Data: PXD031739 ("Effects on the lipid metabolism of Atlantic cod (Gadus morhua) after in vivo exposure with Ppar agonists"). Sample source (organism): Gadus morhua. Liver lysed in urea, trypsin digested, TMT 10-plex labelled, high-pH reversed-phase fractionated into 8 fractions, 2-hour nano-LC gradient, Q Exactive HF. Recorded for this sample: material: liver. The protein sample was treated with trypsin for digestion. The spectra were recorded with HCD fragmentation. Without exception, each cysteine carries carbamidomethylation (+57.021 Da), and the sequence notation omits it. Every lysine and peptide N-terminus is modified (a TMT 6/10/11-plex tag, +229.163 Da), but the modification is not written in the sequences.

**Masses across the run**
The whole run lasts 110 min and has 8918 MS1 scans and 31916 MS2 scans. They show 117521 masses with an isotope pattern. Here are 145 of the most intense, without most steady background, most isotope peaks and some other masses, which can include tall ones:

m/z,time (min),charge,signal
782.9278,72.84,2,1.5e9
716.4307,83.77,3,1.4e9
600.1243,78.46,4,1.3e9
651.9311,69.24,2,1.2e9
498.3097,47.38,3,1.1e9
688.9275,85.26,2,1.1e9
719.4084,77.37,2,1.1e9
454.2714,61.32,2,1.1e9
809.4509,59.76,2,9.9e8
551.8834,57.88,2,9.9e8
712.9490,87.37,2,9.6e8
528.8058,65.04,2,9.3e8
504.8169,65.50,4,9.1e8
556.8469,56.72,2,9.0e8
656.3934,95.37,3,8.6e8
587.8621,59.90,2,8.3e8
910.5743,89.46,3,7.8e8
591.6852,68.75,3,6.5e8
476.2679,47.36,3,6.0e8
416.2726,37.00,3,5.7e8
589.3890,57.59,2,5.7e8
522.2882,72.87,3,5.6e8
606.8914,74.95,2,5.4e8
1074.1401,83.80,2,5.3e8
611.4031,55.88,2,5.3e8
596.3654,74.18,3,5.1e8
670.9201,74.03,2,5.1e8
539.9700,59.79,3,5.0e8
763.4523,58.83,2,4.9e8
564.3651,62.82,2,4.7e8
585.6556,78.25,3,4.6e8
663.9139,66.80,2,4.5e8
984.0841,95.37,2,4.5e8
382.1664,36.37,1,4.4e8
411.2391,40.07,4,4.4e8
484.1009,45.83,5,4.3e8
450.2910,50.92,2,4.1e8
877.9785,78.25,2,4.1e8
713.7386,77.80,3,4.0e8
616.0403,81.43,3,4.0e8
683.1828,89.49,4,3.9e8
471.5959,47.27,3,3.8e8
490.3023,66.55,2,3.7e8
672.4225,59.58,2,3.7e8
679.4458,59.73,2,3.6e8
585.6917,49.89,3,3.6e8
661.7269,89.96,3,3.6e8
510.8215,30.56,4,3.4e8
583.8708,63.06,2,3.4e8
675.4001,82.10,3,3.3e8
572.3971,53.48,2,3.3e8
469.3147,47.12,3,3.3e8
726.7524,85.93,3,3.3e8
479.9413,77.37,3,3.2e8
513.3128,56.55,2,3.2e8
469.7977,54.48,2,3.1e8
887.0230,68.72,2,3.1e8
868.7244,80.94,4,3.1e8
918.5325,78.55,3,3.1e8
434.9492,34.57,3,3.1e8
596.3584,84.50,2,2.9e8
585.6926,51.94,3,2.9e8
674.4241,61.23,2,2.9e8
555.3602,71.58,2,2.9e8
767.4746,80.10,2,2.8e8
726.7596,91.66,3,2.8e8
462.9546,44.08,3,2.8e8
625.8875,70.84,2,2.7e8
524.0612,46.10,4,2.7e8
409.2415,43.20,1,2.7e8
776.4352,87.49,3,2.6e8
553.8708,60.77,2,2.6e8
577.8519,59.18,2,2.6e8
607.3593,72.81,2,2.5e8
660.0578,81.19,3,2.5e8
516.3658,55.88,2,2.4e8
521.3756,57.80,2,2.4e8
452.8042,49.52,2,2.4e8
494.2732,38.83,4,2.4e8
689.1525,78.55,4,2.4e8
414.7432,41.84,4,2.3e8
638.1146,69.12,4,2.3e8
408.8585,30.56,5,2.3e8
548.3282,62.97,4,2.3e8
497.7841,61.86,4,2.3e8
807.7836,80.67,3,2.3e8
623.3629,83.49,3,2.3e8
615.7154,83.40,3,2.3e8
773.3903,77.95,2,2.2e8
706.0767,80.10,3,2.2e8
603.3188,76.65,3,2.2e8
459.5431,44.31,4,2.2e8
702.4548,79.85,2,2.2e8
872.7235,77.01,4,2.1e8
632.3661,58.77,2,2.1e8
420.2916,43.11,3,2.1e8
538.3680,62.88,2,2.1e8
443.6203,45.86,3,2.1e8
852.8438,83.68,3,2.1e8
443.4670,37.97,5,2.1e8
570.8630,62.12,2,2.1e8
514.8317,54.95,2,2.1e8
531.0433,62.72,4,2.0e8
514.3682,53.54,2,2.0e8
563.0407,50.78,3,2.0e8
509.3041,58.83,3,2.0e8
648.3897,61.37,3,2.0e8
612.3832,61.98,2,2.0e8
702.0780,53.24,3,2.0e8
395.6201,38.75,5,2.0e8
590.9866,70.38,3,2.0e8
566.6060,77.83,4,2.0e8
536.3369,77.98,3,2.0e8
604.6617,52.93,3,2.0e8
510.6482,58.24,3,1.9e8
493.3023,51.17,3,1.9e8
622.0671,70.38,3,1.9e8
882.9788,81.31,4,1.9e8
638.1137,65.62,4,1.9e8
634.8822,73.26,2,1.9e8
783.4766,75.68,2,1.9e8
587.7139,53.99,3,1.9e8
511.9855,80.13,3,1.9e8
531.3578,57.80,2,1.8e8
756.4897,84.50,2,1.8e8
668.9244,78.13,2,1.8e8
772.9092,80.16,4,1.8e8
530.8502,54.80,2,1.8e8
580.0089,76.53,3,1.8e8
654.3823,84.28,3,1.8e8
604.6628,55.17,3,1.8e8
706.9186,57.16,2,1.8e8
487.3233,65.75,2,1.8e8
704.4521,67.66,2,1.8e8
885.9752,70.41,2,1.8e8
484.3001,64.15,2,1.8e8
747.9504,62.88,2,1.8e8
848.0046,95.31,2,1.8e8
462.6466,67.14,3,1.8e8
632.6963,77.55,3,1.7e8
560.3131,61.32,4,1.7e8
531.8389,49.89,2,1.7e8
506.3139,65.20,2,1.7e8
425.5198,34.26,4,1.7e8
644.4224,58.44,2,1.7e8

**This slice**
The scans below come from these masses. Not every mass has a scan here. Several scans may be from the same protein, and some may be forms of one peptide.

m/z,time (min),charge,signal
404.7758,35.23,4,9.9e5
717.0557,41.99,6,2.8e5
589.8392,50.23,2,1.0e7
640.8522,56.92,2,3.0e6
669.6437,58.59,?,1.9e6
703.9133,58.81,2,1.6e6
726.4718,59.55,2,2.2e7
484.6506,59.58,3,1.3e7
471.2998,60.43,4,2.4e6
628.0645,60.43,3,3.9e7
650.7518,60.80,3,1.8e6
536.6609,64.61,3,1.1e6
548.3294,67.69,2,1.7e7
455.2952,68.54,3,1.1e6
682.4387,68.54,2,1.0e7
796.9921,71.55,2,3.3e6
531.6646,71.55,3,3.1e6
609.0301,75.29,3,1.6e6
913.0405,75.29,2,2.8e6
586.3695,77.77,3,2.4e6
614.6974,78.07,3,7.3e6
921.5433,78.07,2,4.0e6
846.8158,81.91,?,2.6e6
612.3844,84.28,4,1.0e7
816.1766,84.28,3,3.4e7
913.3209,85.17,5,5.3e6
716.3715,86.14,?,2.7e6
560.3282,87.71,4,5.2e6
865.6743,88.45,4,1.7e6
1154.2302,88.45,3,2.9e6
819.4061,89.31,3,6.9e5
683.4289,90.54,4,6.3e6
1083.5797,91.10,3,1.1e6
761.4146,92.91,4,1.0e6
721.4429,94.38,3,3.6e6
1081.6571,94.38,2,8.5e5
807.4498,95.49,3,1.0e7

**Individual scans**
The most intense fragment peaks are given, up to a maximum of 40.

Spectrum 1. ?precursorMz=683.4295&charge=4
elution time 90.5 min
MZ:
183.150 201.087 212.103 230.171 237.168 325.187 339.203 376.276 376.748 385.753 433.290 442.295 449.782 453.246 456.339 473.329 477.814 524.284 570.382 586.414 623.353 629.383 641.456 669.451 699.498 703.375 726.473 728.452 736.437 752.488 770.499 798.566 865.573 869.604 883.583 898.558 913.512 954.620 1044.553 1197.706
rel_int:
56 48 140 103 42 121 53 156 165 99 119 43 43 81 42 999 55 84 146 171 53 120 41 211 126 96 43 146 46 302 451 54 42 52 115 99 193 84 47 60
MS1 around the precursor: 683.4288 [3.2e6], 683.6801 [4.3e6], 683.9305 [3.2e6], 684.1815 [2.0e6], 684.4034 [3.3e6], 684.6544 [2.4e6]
Identified fragments:
201.087	internal AQ(+0.98)
212.103	internal PN
230.171	whole tag
237.168	y2++
325.187	internal LPN
376.276	y1
453.246	internal PNIQ
456.339	b2
473.329	y2
524.284	internal PNIQA
570.382	b4
586.414	y3
623.353	internal PNIQAV
641.456	a5
669.451	b5
699.498	y4
752.488	b6-H2O
770.499	b6
798.566	y5
865.573	b7-H2O
869.604	y6
883.583	b7
954.620	b8
1197.706	b11
Match: LLGGVTIAQ(+0.98)GGVLPNIQAVLLPK
Assignment confidence: 0.60
Also possible: LLGGVTIAQGGVLPNIQAVLLPK via the M+1 peak (0.20); LLGGVTIAQGGVLPN(+0.98)IQAVLLPK (0.05); LLGGVTIAQGGVLPNIQ(+0.98)AVLLPK (0.05)
Protein: Histone H2A (A0A8C5BE47)

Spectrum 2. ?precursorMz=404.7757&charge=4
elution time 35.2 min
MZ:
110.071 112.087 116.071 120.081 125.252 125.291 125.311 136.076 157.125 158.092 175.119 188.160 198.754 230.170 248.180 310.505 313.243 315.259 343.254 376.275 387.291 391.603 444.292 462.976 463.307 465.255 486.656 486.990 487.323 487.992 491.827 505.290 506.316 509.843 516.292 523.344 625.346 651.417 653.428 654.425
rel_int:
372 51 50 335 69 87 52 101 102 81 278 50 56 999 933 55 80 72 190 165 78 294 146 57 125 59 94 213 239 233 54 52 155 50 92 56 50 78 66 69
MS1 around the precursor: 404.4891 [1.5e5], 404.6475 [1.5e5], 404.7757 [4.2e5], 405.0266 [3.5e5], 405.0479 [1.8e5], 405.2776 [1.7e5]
Identified fragments:
112.087	R-NH3 immonium
158.092	y1-NH3
175.119	y1
230.170	whole tag
391.603	b4+++
444.292	y4
Match: KKIDVLGR
Assignment confidence: 0.35
Also possible: none in contention
Protein: Alpha-aminoadipic semialdehyde dehydrogenase (A0A8C5D0F2), if the peptide is right

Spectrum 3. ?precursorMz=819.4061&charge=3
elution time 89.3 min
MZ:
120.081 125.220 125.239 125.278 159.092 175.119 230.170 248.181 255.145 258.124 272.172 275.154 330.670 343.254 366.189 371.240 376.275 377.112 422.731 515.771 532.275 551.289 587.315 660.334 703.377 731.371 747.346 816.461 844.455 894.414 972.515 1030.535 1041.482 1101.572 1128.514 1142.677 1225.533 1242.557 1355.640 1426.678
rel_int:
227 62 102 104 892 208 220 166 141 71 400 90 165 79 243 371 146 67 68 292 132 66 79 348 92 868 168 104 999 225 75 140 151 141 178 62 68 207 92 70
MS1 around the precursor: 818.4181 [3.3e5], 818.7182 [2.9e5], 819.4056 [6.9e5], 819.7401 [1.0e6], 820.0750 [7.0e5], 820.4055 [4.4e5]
Identified fragments:
120.081	F immonium
159.092	W immonium
175.119	y1
230.170	whole tag
255.145	y2-NH3
258.124	internal WA
272.172	y2
371.240	y3
377.112	internal CTD
532.275	b3
587.315	y5
660.334	b4
703.377	a5
731.371	b5
747.346	y6
816.461	a6
844.455	b6
894.414	y7
1030.535	b7
1041.482	y8
1101.572	b8
1128.514	y9
1225.533	y10-NH3
1242.557	y10
1355.640	y11
1426.678	y12
Match: AACQALWALNSFFCTDVPR
Assignment confidence: 0.99
Also possible: none in contention
Protein: Alpha-ketoglutarate-dependent dioxygenase FTO (FTO, A0A8C5CCJ8)

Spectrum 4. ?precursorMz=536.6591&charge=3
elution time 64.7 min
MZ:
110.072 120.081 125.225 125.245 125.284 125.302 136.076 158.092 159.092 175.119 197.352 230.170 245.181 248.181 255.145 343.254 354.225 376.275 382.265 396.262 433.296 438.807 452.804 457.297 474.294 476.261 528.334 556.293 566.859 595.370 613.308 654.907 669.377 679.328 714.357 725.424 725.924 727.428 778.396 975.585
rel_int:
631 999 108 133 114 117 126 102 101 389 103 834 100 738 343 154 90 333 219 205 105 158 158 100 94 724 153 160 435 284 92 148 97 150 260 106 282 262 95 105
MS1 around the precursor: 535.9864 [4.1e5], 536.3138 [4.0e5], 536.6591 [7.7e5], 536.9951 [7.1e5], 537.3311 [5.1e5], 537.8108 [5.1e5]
Identified fragments:
120.081	F immonium
158.092	y1-NH3
175.119	y1
230.170	whole tag
255.145	y2-NH3
396.262	b3++
452.804	b4++
476.261	y4
566.859	b6++
595.370	b7++
Match: KGFLLDGFPR
Assignment confidence: 0.99
Also possible: none in contention
Protein: Adenylate kinase 2, mitochondrial (ak2, A0A8C4ZPU2)

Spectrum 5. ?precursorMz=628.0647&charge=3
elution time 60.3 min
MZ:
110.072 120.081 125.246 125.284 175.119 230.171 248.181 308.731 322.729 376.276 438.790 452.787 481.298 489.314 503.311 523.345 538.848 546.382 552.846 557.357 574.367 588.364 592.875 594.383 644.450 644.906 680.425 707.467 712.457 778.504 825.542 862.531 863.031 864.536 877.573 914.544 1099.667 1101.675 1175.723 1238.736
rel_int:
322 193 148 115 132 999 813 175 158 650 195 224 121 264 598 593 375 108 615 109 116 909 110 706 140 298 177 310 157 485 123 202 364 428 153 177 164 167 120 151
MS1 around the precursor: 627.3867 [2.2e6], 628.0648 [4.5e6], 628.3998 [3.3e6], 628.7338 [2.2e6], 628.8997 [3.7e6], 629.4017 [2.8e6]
Identified fragments:
120.081	F immonium
230.171	whole tag
322.729	b2++
376.276	y1
452.787	b4++
481.298	y7-NH3++
503.311	b5++
523.345	y2
552.846	b6++
588.364	b7++
594.383	y3
644.450	b2
644.906	b8++
680.425	b9++
707.467	y4
778.504	y5
877.573	y6
1175.723	b7
1238.736	y9
Match: GKPYTVALAFK
Assignment confidence: 0.99
Also possible: none in contention
Protein: 5-formyltetrahydrofolate cyclo-ligase (MTHFS, A0A8C5FEI3)

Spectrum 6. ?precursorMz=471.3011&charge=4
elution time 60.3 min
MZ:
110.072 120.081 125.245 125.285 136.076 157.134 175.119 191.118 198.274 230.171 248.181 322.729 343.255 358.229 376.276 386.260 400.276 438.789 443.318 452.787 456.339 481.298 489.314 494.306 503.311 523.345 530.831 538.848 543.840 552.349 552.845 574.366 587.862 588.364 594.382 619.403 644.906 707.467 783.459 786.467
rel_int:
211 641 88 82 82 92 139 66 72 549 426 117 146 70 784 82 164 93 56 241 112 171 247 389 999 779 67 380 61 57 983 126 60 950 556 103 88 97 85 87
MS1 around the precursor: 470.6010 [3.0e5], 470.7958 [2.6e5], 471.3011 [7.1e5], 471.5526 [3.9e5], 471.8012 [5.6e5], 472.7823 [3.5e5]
The same neutral mass as scan 5, at another charge and at about the same time. The peaks in common include scan 5's b5++, b6++, b7++, b8++, y1, y2, y3 and y4.
Identified fragments:
120.081	F immonium
136.076	Y immonium
230.171	whole tag
322.729	b2++
376.276	y1
452.787	b4++
481.298	y7-NH3++
494.306	b5-H2O++
503.311	b5++
523.345	y2
543.840	b6-H2O++
552.845	b6++
588.364	b7++
594.382	y3
644.906	b8++
707.467	y4
Match: GKPYTVALAFK
Assignment confidence: 0.99
Also possible: none in contention
Protein: 5-formyltetrahydrofolate cyclo-ligase (MTHFS, A0A8C5FEI3)

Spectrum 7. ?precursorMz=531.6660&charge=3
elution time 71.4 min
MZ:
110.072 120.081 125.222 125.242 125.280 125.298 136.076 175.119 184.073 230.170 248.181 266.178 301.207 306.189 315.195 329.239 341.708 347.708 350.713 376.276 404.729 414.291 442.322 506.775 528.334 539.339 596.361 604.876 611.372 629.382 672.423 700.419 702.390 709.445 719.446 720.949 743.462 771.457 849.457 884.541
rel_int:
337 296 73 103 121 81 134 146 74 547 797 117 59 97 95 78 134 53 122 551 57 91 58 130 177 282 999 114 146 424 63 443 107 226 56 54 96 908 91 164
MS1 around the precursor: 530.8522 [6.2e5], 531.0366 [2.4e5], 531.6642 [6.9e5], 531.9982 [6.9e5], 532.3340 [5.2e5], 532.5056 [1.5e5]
Identified fragments:
136.076	Y immonium
230.170	whole tag
301.207	b1
376.276	y1
414.291	b2
528.334	b3
539.339	y2
596.361	y3
611.372	b4-H2O
629.382	b4
672.423	a5
700.419	b5
709.445	y4
743.462	a6
771.457	b6
884.541	b7
Match: ALNTAALLGYK
Assignment confidence: 0.99
Also possible: none in contention
Protein: Sulfurtransferase (tstd3, A0A8C5AJS3)

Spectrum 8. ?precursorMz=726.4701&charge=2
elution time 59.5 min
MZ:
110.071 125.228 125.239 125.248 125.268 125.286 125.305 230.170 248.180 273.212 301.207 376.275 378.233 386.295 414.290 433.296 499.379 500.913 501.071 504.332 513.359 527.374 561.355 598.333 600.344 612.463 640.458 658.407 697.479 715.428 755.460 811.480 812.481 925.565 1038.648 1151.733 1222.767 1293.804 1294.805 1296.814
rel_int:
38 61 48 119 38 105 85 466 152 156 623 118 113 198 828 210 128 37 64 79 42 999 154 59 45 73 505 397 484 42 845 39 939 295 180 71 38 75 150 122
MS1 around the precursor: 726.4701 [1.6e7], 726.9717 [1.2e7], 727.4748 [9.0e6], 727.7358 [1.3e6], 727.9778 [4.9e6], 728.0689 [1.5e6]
Identified fragments:
230.170	whole tag
273.212	a1
301.207	b1
376.275	y1
378.233	y6++
386.295	a2
414.290	b2
433.296	y2
499.379	a3
504.332	y3
527.374	b3
561.355	y4
612.463	a4
640.458	b4
658.407	y5
697.479	b5
755.460	y6
812.481	y7
925.565	y8
1038.648	y9
1151.733	y10
Match: AILLGPPGAGK
Assignment confidence: 0.99
Also possible: none in contention
Protein: Adenylate kinase 2, mitochondrial (ak2, A0A8C4ZPU2)

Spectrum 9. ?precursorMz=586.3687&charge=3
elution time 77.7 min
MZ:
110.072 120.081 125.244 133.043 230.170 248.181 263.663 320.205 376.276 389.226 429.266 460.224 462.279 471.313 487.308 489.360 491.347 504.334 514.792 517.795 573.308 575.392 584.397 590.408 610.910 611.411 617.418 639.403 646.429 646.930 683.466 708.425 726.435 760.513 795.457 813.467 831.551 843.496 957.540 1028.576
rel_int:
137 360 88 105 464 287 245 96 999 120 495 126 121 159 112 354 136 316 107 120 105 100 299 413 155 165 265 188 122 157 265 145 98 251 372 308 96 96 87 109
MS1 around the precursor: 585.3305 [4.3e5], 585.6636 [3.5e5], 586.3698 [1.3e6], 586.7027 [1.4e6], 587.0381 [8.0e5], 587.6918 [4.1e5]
Identified fragments:
230.170	whole tag
376.276	y1
429.266	b3
489.360	y2
590.408	y3
611.411	a5
639.403	b5
708.425	b6-H2O
726.435	b6
760.513	y5
795.457	b7-H2O
813.467	b7
831.551	y6
Match: AGAPLSSLAGLTLK
Assignment confidence: 0.99
Also possible: none in contention
Protein: Dynactin subunit 4 (DCTN4, A0A8C5BLK3)

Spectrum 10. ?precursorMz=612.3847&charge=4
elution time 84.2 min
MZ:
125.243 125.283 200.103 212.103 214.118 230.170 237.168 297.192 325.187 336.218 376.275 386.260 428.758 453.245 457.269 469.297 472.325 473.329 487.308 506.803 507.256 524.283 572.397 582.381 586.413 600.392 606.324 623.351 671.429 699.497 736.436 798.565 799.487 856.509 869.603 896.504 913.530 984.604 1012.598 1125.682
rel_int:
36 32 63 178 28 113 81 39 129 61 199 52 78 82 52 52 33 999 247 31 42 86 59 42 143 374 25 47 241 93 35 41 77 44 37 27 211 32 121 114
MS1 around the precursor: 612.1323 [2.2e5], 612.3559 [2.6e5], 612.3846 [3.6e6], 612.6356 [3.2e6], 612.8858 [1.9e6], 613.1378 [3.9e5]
Identified fragments:
200.103	internal AQ
212.103	internal PN
214.118	internal GGV
230.170	whole tag
237.168	y2++
325.187	internal LPN
376.275	y1
386.260	b2
453.245	internal PNIQ
469.297	b3-H2O
473.329	y2
487.308	b3
524.283	internal PNIQA
572.397	a4
582.381	b4-H2O
586.413	y3
600.392	b4
623.351	internal PNIQAV
671.429	b5
699.497	y4
798.565	y5
799.487	b6
856.509	b7
869.603	y6
896.504	b8-NH3
913.530	b8
984.604	a9
1012.598	b9
1125.682	b10
Match: GVTIAQGGVLPNIQAVLLPK
Assignment confidence: 0.99
Also possible: none in contention
Protein: Histone H2A (A0A8C5BE47)

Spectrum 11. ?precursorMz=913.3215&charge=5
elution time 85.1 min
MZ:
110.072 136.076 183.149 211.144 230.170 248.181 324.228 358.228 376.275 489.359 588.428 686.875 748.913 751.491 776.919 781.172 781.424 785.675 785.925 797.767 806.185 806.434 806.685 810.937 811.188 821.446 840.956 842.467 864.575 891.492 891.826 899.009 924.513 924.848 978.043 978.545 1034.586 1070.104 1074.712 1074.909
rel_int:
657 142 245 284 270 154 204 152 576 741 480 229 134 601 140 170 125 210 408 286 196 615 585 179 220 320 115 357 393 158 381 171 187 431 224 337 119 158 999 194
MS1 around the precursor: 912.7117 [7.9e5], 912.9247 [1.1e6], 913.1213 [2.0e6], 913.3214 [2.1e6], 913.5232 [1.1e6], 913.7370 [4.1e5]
Identified fragments:
110.072	H immonium
136.076	Y immonium
183.149	internal PI-CO
211.144	internal PI
230.170	whole tag
324.228	internal PIL
376.275	y1
489.359	y2
588.428	y3
686.875	b10++
751.491	y4
776.919	b12-H2O++
785.925	b12++
797.767	b20+++
821.446	b21+++
842.467	b13++
864.575	y5
891.492	b23+++
891.826	b23+++ iso1
899.009	b14++
924.513	b24+++
924.848	b24+++ iso1
978.043	b16++
978.545	b16++ iso1
1034.586	b17++
1070.104	b18++
1074.712	y7
Match: VIDRPGNYVEPTIITGLAHDAPIVHTETFVPILYVLK via the M+3 peak
Assignment confidence: 0.90
Also possible: none in contention
Protein: Alpha-aminoadipic semialdehyde dehydrogenase (A0A8C5D0F2)

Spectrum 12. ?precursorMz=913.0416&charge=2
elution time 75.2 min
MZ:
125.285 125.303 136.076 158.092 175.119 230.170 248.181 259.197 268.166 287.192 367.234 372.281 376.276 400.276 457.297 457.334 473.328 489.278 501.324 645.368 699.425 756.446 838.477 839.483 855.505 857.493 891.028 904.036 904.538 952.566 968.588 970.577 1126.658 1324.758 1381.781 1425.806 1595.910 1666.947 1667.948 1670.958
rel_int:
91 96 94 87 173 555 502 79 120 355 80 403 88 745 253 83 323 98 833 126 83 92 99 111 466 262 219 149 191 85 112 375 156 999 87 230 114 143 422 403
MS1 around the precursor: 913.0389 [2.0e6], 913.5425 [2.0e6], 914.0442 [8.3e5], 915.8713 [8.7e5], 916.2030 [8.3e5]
Identified fragments:
158.092	y1-NH3
175.119	y1
230.170	whole tag
259.197	a1
268.166	internal PIG
287.192	b1
367.234	internal PIGV
372.281	a2
400.276	b2
473.328	a3
489.278	y5
501.324	b3
645.368	y7
699.425	b5
756.446	b6
838.477	y9-NH3
839.483	b7-H2O
855.505	y9
857.493	b7
904.036	precursor-H2O++
904.538	precursor-H2O++ iso1
952.566	b8-H2O
968.588	y10
970.577	b8
1126.658	y12
1324.758	y14
1425.806	y15
Match: GLTPTGTLPIGVLSGGR
Assignment confidence: 0.99
Also possible: none in contention
Protein: Serine/threonine-protein phosphatase (A0A8C5C3U8)

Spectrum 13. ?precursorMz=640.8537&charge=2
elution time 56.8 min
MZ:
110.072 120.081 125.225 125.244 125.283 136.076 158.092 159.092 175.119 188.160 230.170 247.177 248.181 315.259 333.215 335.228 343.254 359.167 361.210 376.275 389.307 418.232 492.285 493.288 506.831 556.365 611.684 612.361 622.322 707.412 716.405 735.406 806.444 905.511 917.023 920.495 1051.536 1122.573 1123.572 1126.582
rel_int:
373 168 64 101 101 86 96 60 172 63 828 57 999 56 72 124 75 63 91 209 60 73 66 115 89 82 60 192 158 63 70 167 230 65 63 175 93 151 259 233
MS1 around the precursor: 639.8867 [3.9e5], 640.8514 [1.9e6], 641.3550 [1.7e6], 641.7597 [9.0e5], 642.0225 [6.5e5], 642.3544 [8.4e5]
Identified fragments:
120.081	F immonium
158.092	y1-NH3
175.119	y1
230.170	whole tag
333.215	a1
359.167	y4-NH3
361.210	b1
418.232	b2
622.322	b4
707.412	a5
716.405	y8
735.406	b5
806.444	b6
905.511	b7
920.495	y10
Match: MGFGIAVSGGR
Assignment confidence: 0.99
Also possible: none in contention
Protein: Tight junction protein 2a (zona occludens 2) (tjp2a, A0A8C5BFB9)

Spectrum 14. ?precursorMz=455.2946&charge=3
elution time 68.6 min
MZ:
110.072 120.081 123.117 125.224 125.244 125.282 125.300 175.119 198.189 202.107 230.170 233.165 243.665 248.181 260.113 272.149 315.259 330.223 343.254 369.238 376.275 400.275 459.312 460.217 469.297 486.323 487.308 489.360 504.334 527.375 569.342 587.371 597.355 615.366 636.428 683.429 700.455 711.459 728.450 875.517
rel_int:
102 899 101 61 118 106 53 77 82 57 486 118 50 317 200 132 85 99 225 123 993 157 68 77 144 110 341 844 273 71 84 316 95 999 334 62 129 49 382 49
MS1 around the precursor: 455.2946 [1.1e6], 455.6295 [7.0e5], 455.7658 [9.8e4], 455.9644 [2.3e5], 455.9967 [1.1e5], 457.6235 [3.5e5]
Identified fragments:
120.081	F immonium
230.170	whole tag
315.259	a1
343.254	b1
376.275	y1
400.275	b2
459.312	a3
469.297	b3-H2O
487.308	b3
489.360	y2
587.371	a4
597.355	b4-H2O
615.366	b4
636.428	y3
700.455	a5
728.450	b5
875.517	b6
Match: LGSQLFIK
Assignment confidence: 0.85
Also possible: LGSQIFIK (0.10)
Leucine and isoleucine cannot be told apart here.
Protein: Tight junction protein 2a (zona occludens 2) (tjp2a, A0A8C5BFB9)

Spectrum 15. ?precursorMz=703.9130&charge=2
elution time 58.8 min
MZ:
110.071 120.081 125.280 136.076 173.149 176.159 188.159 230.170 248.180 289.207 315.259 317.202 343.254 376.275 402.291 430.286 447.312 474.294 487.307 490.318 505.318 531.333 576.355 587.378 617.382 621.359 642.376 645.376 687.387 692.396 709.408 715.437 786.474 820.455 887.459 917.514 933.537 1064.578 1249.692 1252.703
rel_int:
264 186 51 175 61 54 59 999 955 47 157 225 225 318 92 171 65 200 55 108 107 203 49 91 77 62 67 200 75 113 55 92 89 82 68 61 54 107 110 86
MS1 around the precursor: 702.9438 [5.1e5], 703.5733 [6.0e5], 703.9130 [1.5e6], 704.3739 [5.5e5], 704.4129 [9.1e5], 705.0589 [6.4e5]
Identified fragments:
230.170	whole tag
315.259	a1
343.254	b1
376.275	y1
474.294	b2
490.318	y2
587.378	b3
621.359	y3
692.396	y4
715.437	b4
786.474	b5
820.455	y5
917.514	b6
933.537	y6
1064.578	y7
Match: IMIQAMNK
Assignment confidence: 0.90
Also possible: none in contention
Protein: NADH dehydrogenase [ubiquinone] iron-sulfur protein 2, mitochondrial (ndufs2, A0A8C5AM14)

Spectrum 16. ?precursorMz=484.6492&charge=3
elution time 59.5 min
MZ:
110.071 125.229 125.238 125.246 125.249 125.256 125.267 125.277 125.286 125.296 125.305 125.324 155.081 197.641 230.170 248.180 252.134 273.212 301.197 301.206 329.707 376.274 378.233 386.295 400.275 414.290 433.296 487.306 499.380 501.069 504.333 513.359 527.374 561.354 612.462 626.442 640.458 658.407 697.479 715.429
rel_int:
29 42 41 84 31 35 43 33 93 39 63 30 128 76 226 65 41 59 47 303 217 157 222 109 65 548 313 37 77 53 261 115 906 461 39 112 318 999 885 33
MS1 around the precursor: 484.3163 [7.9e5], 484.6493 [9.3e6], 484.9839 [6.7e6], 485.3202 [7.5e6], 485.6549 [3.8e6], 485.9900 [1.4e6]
The same neutral mass as scan 8, in a different charge state and at about the same time. The peaks in common include scan 8's b4, b5, y1, y2, y3, y4, y5 and y6++.
Identified fragments:
155.081	internal GP
230.170	whole tag
252.134	internal GPP
273.212	a1
301.206	b1
329.707	y5++
376.274	y1
378.233	y6++
386.295	a2
414.290	b2
433.296	y2
487.306	y3-NH3
499.380	a3
504.333	y3
527.374	b3
561.354	y4
612.462	a4
640.458	b4
658.407	y5
697.479	b5
Match: AILLGPPGAGK
Assignment confidence: 0.99
Also possible: none in contention
Protein: Adenylate kinase 2, mitochondrial (ak2, A0A8C4ZPU2)

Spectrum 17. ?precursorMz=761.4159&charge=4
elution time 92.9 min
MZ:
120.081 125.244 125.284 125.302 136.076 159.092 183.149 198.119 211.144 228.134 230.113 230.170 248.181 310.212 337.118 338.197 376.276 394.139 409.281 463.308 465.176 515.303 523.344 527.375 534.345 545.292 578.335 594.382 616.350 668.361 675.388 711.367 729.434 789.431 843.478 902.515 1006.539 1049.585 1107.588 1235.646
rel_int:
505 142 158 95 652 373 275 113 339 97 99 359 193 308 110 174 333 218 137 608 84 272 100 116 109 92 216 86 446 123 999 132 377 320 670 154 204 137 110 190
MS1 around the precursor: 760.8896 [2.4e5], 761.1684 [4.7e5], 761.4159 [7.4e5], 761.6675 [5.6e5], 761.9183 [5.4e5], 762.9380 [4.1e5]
Identified fragments:
120.081	F immonium
136.076	Y immonium
159.092	W immonium
183.149	internal PI-CO
211.144	internal PI
228.134	internal LN
230.113	internal TQ
230.170	whole tag
310.212	internal PIV
338.197	y4++
376.276	y1
409.281	internal PIVV
463.308	y2
515.303	b3
578.335	y3
616.350	b4
675.388	y4
729.434	b5
789.431	y5
843.478	b6
902.515	y6
1006.539	b7
1049.585	y7
1107.588	b8
1235.646	b9
Match: AVDTLNYTQWYPIVVFLNPDSK via the M+1 peak
Assignment confidence: 0.99
Also possible: none in contention
Protein: Tight junction protein 2a (zona occludens 2) (tjp2a, A0A8C5BFB9)

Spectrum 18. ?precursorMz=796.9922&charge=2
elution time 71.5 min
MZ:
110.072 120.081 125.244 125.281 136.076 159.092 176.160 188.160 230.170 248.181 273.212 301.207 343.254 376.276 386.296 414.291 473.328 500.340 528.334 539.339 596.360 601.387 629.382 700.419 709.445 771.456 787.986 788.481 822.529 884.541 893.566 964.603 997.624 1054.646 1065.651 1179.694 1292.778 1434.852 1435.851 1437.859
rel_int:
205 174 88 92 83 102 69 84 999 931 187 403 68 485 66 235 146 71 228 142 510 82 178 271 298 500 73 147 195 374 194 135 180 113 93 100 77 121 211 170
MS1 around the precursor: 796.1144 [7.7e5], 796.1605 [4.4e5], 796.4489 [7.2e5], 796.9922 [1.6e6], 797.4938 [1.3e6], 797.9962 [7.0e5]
Same neutral mass as scan 7, at another charge and at about the same time. Shared peaks include that scan's b4, b5, b6, b7, y1, y2, y3 and y4.
Identified fragments:
136.076	Y immonium
230.170	whole tag
273.212	a1
301.207	b1
376.276	y1
386.296	a2
414.291	b2
500.340	a3
528.334	b3
539.339	y2
596.360	y3
601.387	a4
629.382	b4
700.419	b5
709.445	y4
771.456	b6
787.986	precursor-H2O++
788.481	precursor-NH3++
822.529	y5
884.541	b7
893.566	y6
964.603	y7
997.624	b8
1054.646	b9
1065.651	y8
1179.694	y9
1292.778	y10
Match: ALNTAALLGYK
Assignment confidence: 0.99
Also possible: none in contention
Protein: Sulfurtransferase (tstd3, A0A8C5AJS3)

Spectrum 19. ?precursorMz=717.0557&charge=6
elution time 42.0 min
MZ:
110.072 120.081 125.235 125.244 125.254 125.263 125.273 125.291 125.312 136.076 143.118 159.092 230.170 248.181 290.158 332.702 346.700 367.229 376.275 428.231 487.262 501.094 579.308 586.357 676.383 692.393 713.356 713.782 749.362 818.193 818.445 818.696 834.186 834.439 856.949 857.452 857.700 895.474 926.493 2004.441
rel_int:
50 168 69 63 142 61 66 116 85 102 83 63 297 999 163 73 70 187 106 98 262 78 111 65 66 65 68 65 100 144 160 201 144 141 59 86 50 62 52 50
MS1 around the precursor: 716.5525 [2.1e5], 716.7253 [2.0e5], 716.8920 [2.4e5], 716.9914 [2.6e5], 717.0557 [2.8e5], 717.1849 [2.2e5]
Identified fragments:
110.072	H immonium
136.076	Y immonium
230.170	whole tag
290.158	b3++
346.700	b4++
367.229	b1
428.231	b5++
487.262	y4
579.308	b3
586.357	internal PMK
692.393	b4
713.356	y6
926.493	b6
Match: HPDIYAVPMKPPKPN(+0.98)ANRPQPIGSSSNPEPQSR via the M+2 peak
Assignment confidence: 0.20
Also possible: HPDIYAVPMKPPKPNAN(+0.98)RPQPIGSSSNPEPQSR via the M+2 peak (0.20); HPDIYAVPMKPPKPNANRPQPIGSSSN(+0.98)PEPQSR via the M+2 peak (0.10); HPDIYAVPMKPPKPNANRPQPIGSSSNPEPQSR via the M+3 peak (0.05)
A deamidated peptide is hard to tell from a heavier isotope of the unmodified one.
Protein: Tight junction protein 2a (zona occludens 2) (tjp2a, A0A8C5BFB9), if the peptide is right

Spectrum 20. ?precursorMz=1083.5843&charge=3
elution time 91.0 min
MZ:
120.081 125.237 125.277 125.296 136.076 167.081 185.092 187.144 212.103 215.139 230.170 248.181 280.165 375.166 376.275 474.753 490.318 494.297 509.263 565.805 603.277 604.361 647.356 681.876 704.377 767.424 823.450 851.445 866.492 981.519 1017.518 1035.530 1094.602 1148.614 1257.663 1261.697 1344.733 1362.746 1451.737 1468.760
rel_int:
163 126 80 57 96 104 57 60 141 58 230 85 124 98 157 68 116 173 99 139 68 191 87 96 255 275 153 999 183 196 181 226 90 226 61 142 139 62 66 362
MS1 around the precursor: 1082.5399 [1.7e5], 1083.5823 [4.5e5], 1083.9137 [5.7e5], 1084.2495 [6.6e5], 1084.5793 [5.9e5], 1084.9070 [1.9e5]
Identified fragments:
120.081	F immonium
136.076	Y immonium
167.081	internal PS-H2O
185.092	internal PS
187.144	internal IT-CO
212.103	internal PN
215.139	internal IT
230.170	whole tag
375.166	internal PNY
376.275	y1
490.318	y2
603.277	internal PNYLD
604.361	y3
647.356	b4
704.377	b5
767.424	y4
823.450	a6
851.445	b6
866.492	y5
981.519	y6
1017.518	b8-H2O
1035.530	b8
1094.602	y7
1148.614	b9
1257.663	y8
1261.697	b10
1344.733	b11-H2O
1362.746	b11
1451.737	y10-NH3
1468.760	y10
Match: SQTTGFPSLITIFSAPNYLDVYNNK
Assignment confidence: 0.99
Also possible: none in contention
Protein: Serine/threonine-protein phosphatase (A0A8C5C3U8)

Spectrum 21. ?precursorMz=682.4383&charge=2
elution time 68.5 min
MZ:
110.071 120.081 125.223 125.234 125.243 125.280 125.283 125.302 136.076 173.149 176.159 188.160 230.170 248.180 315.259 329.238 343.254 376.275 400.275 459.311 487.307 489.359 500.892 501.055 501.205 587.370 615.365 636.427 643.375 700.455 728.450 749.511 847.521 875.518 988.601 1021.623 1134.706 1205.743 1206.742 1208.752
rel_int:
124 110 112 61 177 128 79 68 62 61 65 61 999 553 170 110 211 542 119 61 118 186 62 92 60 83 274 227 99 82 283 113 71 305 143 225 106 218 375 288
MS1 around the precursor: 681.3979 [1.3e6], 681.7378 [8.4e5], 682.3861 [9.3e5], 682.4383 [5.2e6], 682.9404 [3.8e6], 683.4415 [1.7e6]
The same neutral mass as scan 14, at another charge and at about the same time. The peaks in common include that scan's b2, b3, b4, b5, b6, y1, y2 and y3.
Identified fragments:
120.081	F immonium
230.170	whole tag
315.259	a1
343.254	b1
376.275	y1
400.275	b2
459.311	a3
487.307	b3
489.359	y2
587.370	a4
615.365	b4
636.427	y3
700.455	a5
728.450	b5
749.511	y4
847.521	a6
875.518	b6
988.601	b7
1021.623	y7
Match: LGSQLFIK
Assignment confidence: 0.85
Also possible: LGSQIFIK (0.10)
Leucine and isoleucine cannot be told apart here.
Protein: Tight junction protein 2a (zona occludens 2) (tjp2a, A0A8C5BFB9)

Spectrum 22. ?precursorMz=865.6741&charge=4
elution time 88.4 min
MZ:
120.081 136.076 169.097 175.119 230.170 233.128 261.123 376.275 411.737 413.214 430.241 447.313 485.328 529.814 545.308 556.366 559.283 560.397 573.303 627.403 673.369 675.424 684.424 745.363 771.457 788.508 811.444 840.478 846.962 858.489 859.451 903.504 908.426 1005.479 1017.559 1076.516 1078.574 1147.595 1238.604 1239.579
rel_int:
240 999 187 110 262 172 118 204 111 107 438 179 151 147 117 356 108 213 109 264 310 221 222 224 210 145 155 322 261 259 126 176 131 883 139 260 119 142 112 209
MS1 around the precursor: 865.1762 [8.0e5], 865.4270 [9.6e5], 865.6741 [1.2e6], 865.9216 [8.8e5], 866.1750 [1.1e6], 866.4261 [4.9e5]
Identified fragments:
120.081	F immonium
136.076	Y immonium
169.097	internal PA
175.119	y1
230.170	whole tag
233.128	internal PY-CO
261.123	internal PY
413.214	y4-NH3
430.241	y4
485.328	b3
556.366	b4
559.283	y5
573.303	internal PAFSGL
627.403	b5
684.424	b6
745.363	y6
771.457	b7
840.478	b8-H2O
858.489	b8
908.426	y7
1005.479	y8
1076.516	y9
1078.574	b10
1238.604	b11
1239.579	y10
Match: LAAAAGSSYGCYFVPAFSGLYAPYWEPSAR via the M+1 peak
Assignment confidence: 0.99
Also possible: none in contention
Protein: glycerol kinase (LOC115529845, A0A8C5BTV6)

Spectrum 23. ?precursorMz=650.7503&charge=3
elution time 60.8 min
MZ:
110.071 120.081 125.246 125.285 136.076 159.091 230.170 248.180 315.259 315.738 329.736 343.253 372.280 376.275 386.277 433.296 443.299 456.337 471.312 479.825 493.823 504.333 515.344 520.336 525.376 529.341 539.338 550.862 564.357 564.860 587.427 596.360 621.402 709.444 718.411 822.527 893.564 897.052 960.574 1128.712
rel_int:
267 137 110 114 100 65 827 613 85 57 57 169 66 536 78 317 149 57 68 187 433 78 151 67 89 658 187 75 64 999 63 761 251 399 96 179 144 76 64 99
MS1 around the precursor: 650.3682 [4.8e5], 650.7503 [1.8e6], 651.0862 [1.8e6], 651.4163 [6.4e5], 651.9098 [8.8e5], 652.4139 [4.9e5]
Compared with scan 7, the neutral mass is about 357.25 Da heavier. Recurring here: that scan's y1, y2, y3 and y4. Moved by the same mass: scan 7's b6 to 1128.712 (b7 here).
Identified fragments:
136.076	Y immonium
230.170	whole tag
329.736	b2++
376.275	y1
386.277	b3++
443.299	b4++
493.823	b5++
520.336	b6-H2O++
529.341	b6++
539.338	y2
564.860	b7++
587.427	b1
596.360	y3
621.402	b8++
709.444	y4
822.527	y5
893.564	y6
1128.712	b7
Match: KALNTAALLGYK
Assignment confidence: 0.99
Also possible: none in contention
Protein: Sulfurtransferase (tstd3, A0A8C5AJS3)

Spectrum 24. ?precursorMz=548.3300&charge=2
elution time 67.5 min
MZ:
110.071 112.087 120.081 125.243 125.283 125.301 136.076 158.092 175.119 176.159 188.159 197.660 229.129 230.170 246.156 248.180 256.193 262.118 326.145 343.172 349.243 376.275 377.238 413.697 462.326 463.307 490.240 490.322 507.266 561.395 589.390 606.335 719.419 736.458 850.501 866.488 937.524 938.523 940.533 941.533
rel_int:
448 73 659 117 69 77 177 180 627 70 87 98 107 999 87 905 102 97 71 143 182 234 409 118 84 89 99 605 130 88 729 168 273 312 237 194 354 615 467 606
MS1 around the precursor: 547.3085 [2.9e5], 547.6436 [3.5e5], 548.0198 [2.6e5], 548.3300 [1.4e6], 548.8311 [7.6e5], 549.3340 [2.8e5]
Identified fragments:
112.087	R-NH3 immonium
120.081	F immonium
158.092	y1-NH3
175.119	y1
229.129	y2-NH3
230.170	whole tag
246.156	y2
262.118	internal FN
343.172	y3-NH3
349.243	a1
377.238	b1
462.326	a2
490.240	y4-NH3
490.322	b2
507.266	y4
561.395	a3
589.390	b3
606.335	y5
719.419	y6
736.458	b4
850.501	b5
Match: FLVFNAR
Assignment confidence: 0.99
Also possible: none in contention
Protein: glycerol kinase (LOC115529845, A0A8C5BTV6)

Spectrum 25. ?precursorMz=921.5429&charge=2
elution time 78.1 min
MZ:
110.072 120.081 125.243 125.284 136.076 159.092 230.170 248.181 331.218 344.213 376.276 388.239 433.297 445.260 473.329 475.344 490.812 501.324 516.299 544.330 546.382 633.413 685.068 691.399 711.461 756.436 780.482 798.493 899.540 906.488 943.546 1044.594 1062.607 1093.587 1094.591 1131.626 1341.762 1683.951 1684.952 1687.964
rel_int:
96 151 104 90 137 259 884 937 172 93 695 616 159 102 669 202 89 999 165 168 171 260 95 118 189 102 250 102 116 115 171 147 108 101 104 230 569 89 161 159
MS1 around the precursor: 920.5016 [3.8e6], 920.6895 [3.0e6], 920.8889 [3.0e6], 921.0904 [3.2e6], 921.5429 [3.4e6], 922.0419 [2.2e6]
Identified fragments:
120.081	F immonium
136.076	Y immonium
230.170	whole tag
331.218	b1
376.276	y1
388.239	b2
473.329	a3
475.344	y2
501.324	b3
546.382	y3
633.413	y4
711.461	b5
756.436	y12++
780.482	y5
798.493	b6
899.540	b7
943.546	y6
1044.594	y7
1062.607	b8
1131.626	y8
1341.762	y10
Match: TGLPISTYFSAVK
Assignment confidence: 0.99
Also possible: none in contention
Protein: glycerol kinase (LOC115529845, A0A8C5BTV6)

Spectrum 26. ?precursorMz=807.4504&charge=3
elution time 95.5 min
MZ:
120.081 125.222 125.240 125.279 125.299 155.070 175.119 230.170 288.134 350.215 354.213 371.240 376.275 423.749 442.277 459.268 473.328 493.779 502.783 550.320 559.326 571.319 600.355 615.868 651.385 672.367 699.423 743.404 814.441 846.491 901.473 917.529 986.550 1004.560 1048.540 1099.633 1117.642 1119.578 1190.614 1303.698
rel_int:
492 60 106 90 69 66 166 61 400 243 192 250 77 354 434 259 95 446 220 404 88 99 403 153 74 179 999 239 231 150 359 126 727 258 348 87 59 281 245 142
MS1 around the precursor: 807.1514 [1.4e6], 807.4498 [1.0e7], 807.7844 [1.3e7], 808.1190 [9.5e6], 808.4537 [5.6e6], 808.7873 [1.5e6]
Identified fragments:
120.081	F immonium
175.119	y1
230.170	whole tag
354.213	y3-NH3
371.240	y3
442.277	y4
571.319	y5
600.355	b4
672.367	y6
699.423	b5
743.404	y7
814.441	y8
846.491	b6
901.473	y9
917.529	b7
986.550	b8-H2O
1004.560	b8
1048.540	y10
1099.633	b9-H2O
1117.642	b9
1119.578	y11
1190.614	y12
1303.698	y13
Match: SPSVVFASILAAFSAATEAPVR
Assignment confidence: 0.99
Also possible: none in contention
Protein: Adenylate kinase 2, mitochondrial (ak2, A0A8C4ZPU2)

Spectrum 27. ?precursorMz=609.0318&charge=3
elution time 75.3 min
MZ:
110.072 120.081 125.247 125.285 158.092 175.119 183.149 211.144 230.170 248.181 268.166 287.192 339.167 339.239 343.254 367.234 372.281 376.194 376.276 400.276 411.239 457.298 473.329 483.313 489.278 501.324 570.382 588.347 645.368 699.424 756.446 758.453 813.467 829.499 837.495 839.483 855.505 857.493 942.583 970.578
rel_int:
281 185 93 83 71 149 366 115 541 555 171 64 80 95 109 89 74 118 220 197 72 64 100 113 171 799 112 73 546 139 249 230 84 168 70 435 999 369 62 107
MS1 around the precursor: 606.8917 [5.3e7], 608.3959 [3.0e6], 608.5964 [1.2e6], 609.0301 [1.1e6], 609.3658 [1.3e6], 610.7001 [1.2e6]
Same neutral mass as scan 12, in a different charge state and at about the same time. Shared peaks include that scan's b5, b6, b7, b8, y1, y5, y7 and y9.
Identified fragments:
158.092	y1-NH3
175.119	y1
183.149	internal LP-CO
211.144	internal LP
230.170	whole tag
268.166	internal PIG
287.192	b1
367.234	internal PIGV
372.281	a2
376.194	y4
400.276	b2
473.329	a3
483.313	b3-H2O
489.278	y5
501.324	b3
588.347	y6
645.368	y7
699.424	b5
756.446	b6
758.453	y8
829.499	a7
837.495	y9-H2O
839.483	b7-H2O
855.505	y9
857.493	b7
942.583	a8
970.578	b8
Match: GLTPTGTLPIGVLSGGR
Assignment confidence: 0.99
Also possible: none in contention
Protein: Serine/threonine-protein phosphatase (A0A8C5C3U8)

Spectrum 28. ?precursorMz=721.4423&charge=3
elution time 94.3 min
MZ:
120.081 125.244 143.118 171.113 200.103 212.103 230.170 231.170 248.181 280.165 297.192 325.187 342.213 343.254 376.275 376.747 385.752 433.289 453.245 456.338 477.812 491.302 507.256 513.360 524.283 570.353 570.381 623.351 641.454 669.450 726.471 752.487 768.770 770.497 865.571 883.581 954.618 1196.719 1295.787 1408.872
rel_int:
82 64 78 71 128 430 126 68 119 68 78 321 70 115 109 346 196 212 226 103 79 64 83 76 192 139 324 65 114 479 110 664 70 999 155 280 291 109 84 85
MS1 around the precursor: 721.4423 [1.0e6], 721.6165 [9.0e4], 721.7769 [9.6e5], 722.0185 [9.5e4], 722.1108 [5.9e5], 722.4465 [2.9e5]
Identified fragments:
143.118	internal LG-CO
171.113	internal LG
200.103	internal AQ
212.103	internal PN
230.170	whole tag
231.170	y2
325.187	internal LPN
343.254	b1
453.245	internal PNIQ
456.338	b2
513.360	b3
524.283	internal PNIQA
570.381	b4
623.351	internal PNIQAV
641.454	a5
669.450	b5
752.487	b6-H2O
770.497	b6
865.571	b7-H2O
883.581	b7
954.618	b8
1196.719	b11
1295.787	b12
1408.872	b13
Match: LLGGVTIAQGGVLPNIQAVL
Assignment confidence: 0.99
Also possible: none in contention
Protein: Histone H2A (A0A8C5BE47)

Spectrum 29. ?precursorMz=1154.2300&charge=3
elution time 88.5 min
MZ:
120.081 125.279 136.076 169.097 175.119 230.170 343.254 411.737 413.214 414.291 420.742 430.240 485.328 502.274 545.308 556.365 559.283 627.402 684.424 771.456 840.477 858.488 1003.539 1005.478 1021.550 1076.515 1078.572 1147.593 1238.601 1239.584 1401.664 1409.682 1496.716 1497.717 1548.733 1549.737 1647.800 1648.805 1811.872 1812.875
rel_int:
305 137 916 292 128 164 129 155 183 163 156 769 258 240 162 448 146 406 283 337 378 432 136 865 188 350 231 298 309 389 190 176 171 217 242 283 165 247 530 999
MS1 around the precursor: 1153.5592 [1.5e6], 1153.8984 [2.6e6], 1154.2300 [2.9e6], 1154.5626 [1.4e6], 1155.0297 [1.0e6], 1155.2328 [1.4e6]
Identified fragments:
120.081	F immonium
136.076	Y immonium
169.097	internal PA
175.119	y1
230.170	whole tag
343.254	b1
413.214	y4-NH3
414.291	b2
430.240	y4
485.328	b3
556.365	b4
559.283	y5
627.402	b5
684.424	b6
771.456	b7
840.477	b8-H2O
858.488	b8
1003.539	b9-H2O
1005.478	y8
1021.550	b9
1076.515	y9
1078.572	b10
1238.601	b11
1239.584	y10
1401.664	b12
1409.682	y12
1496.716	y13
1497.717	y13 iso1
1548.733	b13
1549.737	b13 iso1
1647.800	b14
1648.805	b14 iso1
1811.872	y16
1812.875	y16 iso1
Match: LAAAAGSSYGCYFVPAFSGLYAPYWEPSAR via the M+2 peak
Assignment confidence: 0.99
Also possible: none in contention
Protein: glycerol kinase (LOC115529845, A0A8C5BTV6)

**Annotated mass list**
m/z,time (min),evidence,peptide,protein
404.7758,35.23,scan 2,KKIDVLGR (only a guess),"Alpha-aminoadipic semialdehyde dehydrogenase (A0A8C5D0F2), if the peptide is right"
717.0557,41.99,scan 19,HPDIYAVPMKPPKPN(+0.98)ANRPQPIGSSSNPEPQSR via the M+2 peak (only a guess),"tjp2a, if the peptide is right"
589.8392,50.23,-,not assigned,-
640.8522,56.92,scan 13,MGFGIAVSGGR,tjp2a
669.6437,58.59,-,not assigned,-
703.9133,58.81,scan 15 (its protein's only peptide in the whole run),IMIQAMNK,ndufs2 (rests on one peptide)
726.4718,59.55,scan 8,AILLGPPGAGK,ak2
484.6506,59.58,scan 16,AILLGPPGAGK,ak2
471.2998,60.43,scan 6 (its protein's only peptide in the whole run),GKPYTVALAFK,MTHFS (rests on one peptide)
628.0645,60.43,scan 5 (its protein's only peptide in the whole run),GKPYTVALAFK,MTHFS (rests on one peptide)
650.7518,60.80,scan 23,KALNTAALLGYK,tstd3
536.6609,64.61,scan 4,KGFLLDGFPR,ak2
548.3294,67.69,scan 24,FLVFNAR,glycerol kinase (A0A8C5BTV6)
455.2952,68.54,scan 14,LGSQLFIK,tjp2a
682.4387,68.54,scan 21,LGSQLFIK,tjp2a
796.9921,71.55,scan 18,ALNTAALLGYK,tstd3
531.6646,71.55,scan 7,ALNTAALLGYK,tstd3
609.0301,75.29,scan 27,GLTPTGTLPIGVLSGGR,Serine/threonine-protein phosphatase (A0A8C5C3U8)
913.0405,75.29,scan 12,GLTPTGTLPIGVLSGGR,Serine/threonine-protein phosphatase (A0A8C5C3U8)
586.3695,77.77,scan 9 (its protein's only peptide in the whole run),AGAPLSSLAGLTLK,DCTN4 (rests on one peptide)
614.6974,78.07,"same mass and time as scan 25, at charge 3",TGLPISTYFSAVK,glycerol kinase (A0A8C5BTV6)
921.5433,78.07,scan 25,TGLPISTYFSAVK,glycerol kinase (A0A8C5BTV6)
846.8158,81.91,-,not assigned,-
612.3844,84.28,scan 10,GVTIAQGGVLPNIQAVLLPK,Histone H2A (A0A8C5BE47)
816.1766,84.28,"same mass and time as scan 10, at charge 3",GVTIAQGGVLPNIQAVLLPK,Histone H2A (A0A8C5BE47)
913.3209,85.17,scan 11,VIDRPGNYVEPTIITGLAHDAPIVHTETFVPILYVLK via the M+3 peak,Alpha-aminoadipic semialdehyde dehydrogenase (A0A8C5D0F2)
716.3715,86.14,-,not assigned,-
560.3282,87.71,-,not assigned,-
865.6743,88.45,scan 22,LAAAAGSSYGCYFVPAFSGLYAPYWEPSAR via the M+1 peak,glycerol kinase (A0A8C5BTV6)
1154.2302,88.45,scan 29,LAAAAGSSYGCYFVPAFSGLYAPYWEPSAR via the M+2 peak,glycerol kinase (A0A8C5BTV6)
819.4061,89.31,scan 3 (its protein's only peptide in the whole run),AACQALWALNSFFCTDVPR,FTO (rests on one peptide)
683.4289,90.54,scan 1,LLGGVTIAQ(+0.98)GGVLPNIQAVLLPK (modification uncertain),Histone H2A (A0A8C5BE47)
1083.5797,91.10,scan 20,SQTTGFPSLITIFSAPNYLDVYNNK,Serine/threonine-protein phosphatase (A0A8C5C3U8)
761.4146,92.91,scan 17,AVDTLNYTQWYPIVVFLNPDSK via the M+1 peak,tjp2a
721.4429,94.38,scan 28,LLGGVTIAQGGVLPNIQAVL,Histone H2A (A0A8C5BE47)
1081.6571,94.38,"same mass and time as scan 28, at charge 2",LLGGVTIAQGGVLPNIQAVL,Histone H2A (A0A8C5BE47)
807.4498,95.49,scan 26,SPSVVFASILAAFSAATEAPVR,ak2

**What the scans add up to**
- Scans 1, 10 and 28: 3 peptides of Histone H2A (A0A8C5BE47). These scans cover residues 118-140 of its 156 residues.
- Scans 4, 8, 16 and 26: 3 peptides of Adenylate kinase 2, mitochondrial (ak2, A0A8C4ZPU2). These scans cover residues 20-30, 96-105 and 217-238 of its 243 residues.
- Scans 7, 18 and 23: 2 peptides of Sulfurtransferase (tstd3, A0A8C5AJS3). These scans cover residues 145-156 of its 177 residues.
- Scans 12, 20 and 27: 2 peptides of Serine/threonine-protein phosphatase (A0A8C5C3U8). These scans cover residues 291-315 and 423-439 of its 534 residues.
- Scans 13, 14, 17 and 21: 3 peptides of Tight junction protein 2a (zona occludens 2) (tjp2a, A0A8C5BFB9). These scans cover residues 108-118, 423-430 and 906-927 of its 1298 residues. Scan 19 may belong here too.
- Scans 22, 24, 25 and 29: 3 peptides of glycerol kinase (LOC115529845, A0A8C5BTV6). These scans cover residues 23-29, 140-152 and 347-376 of its 546 residues.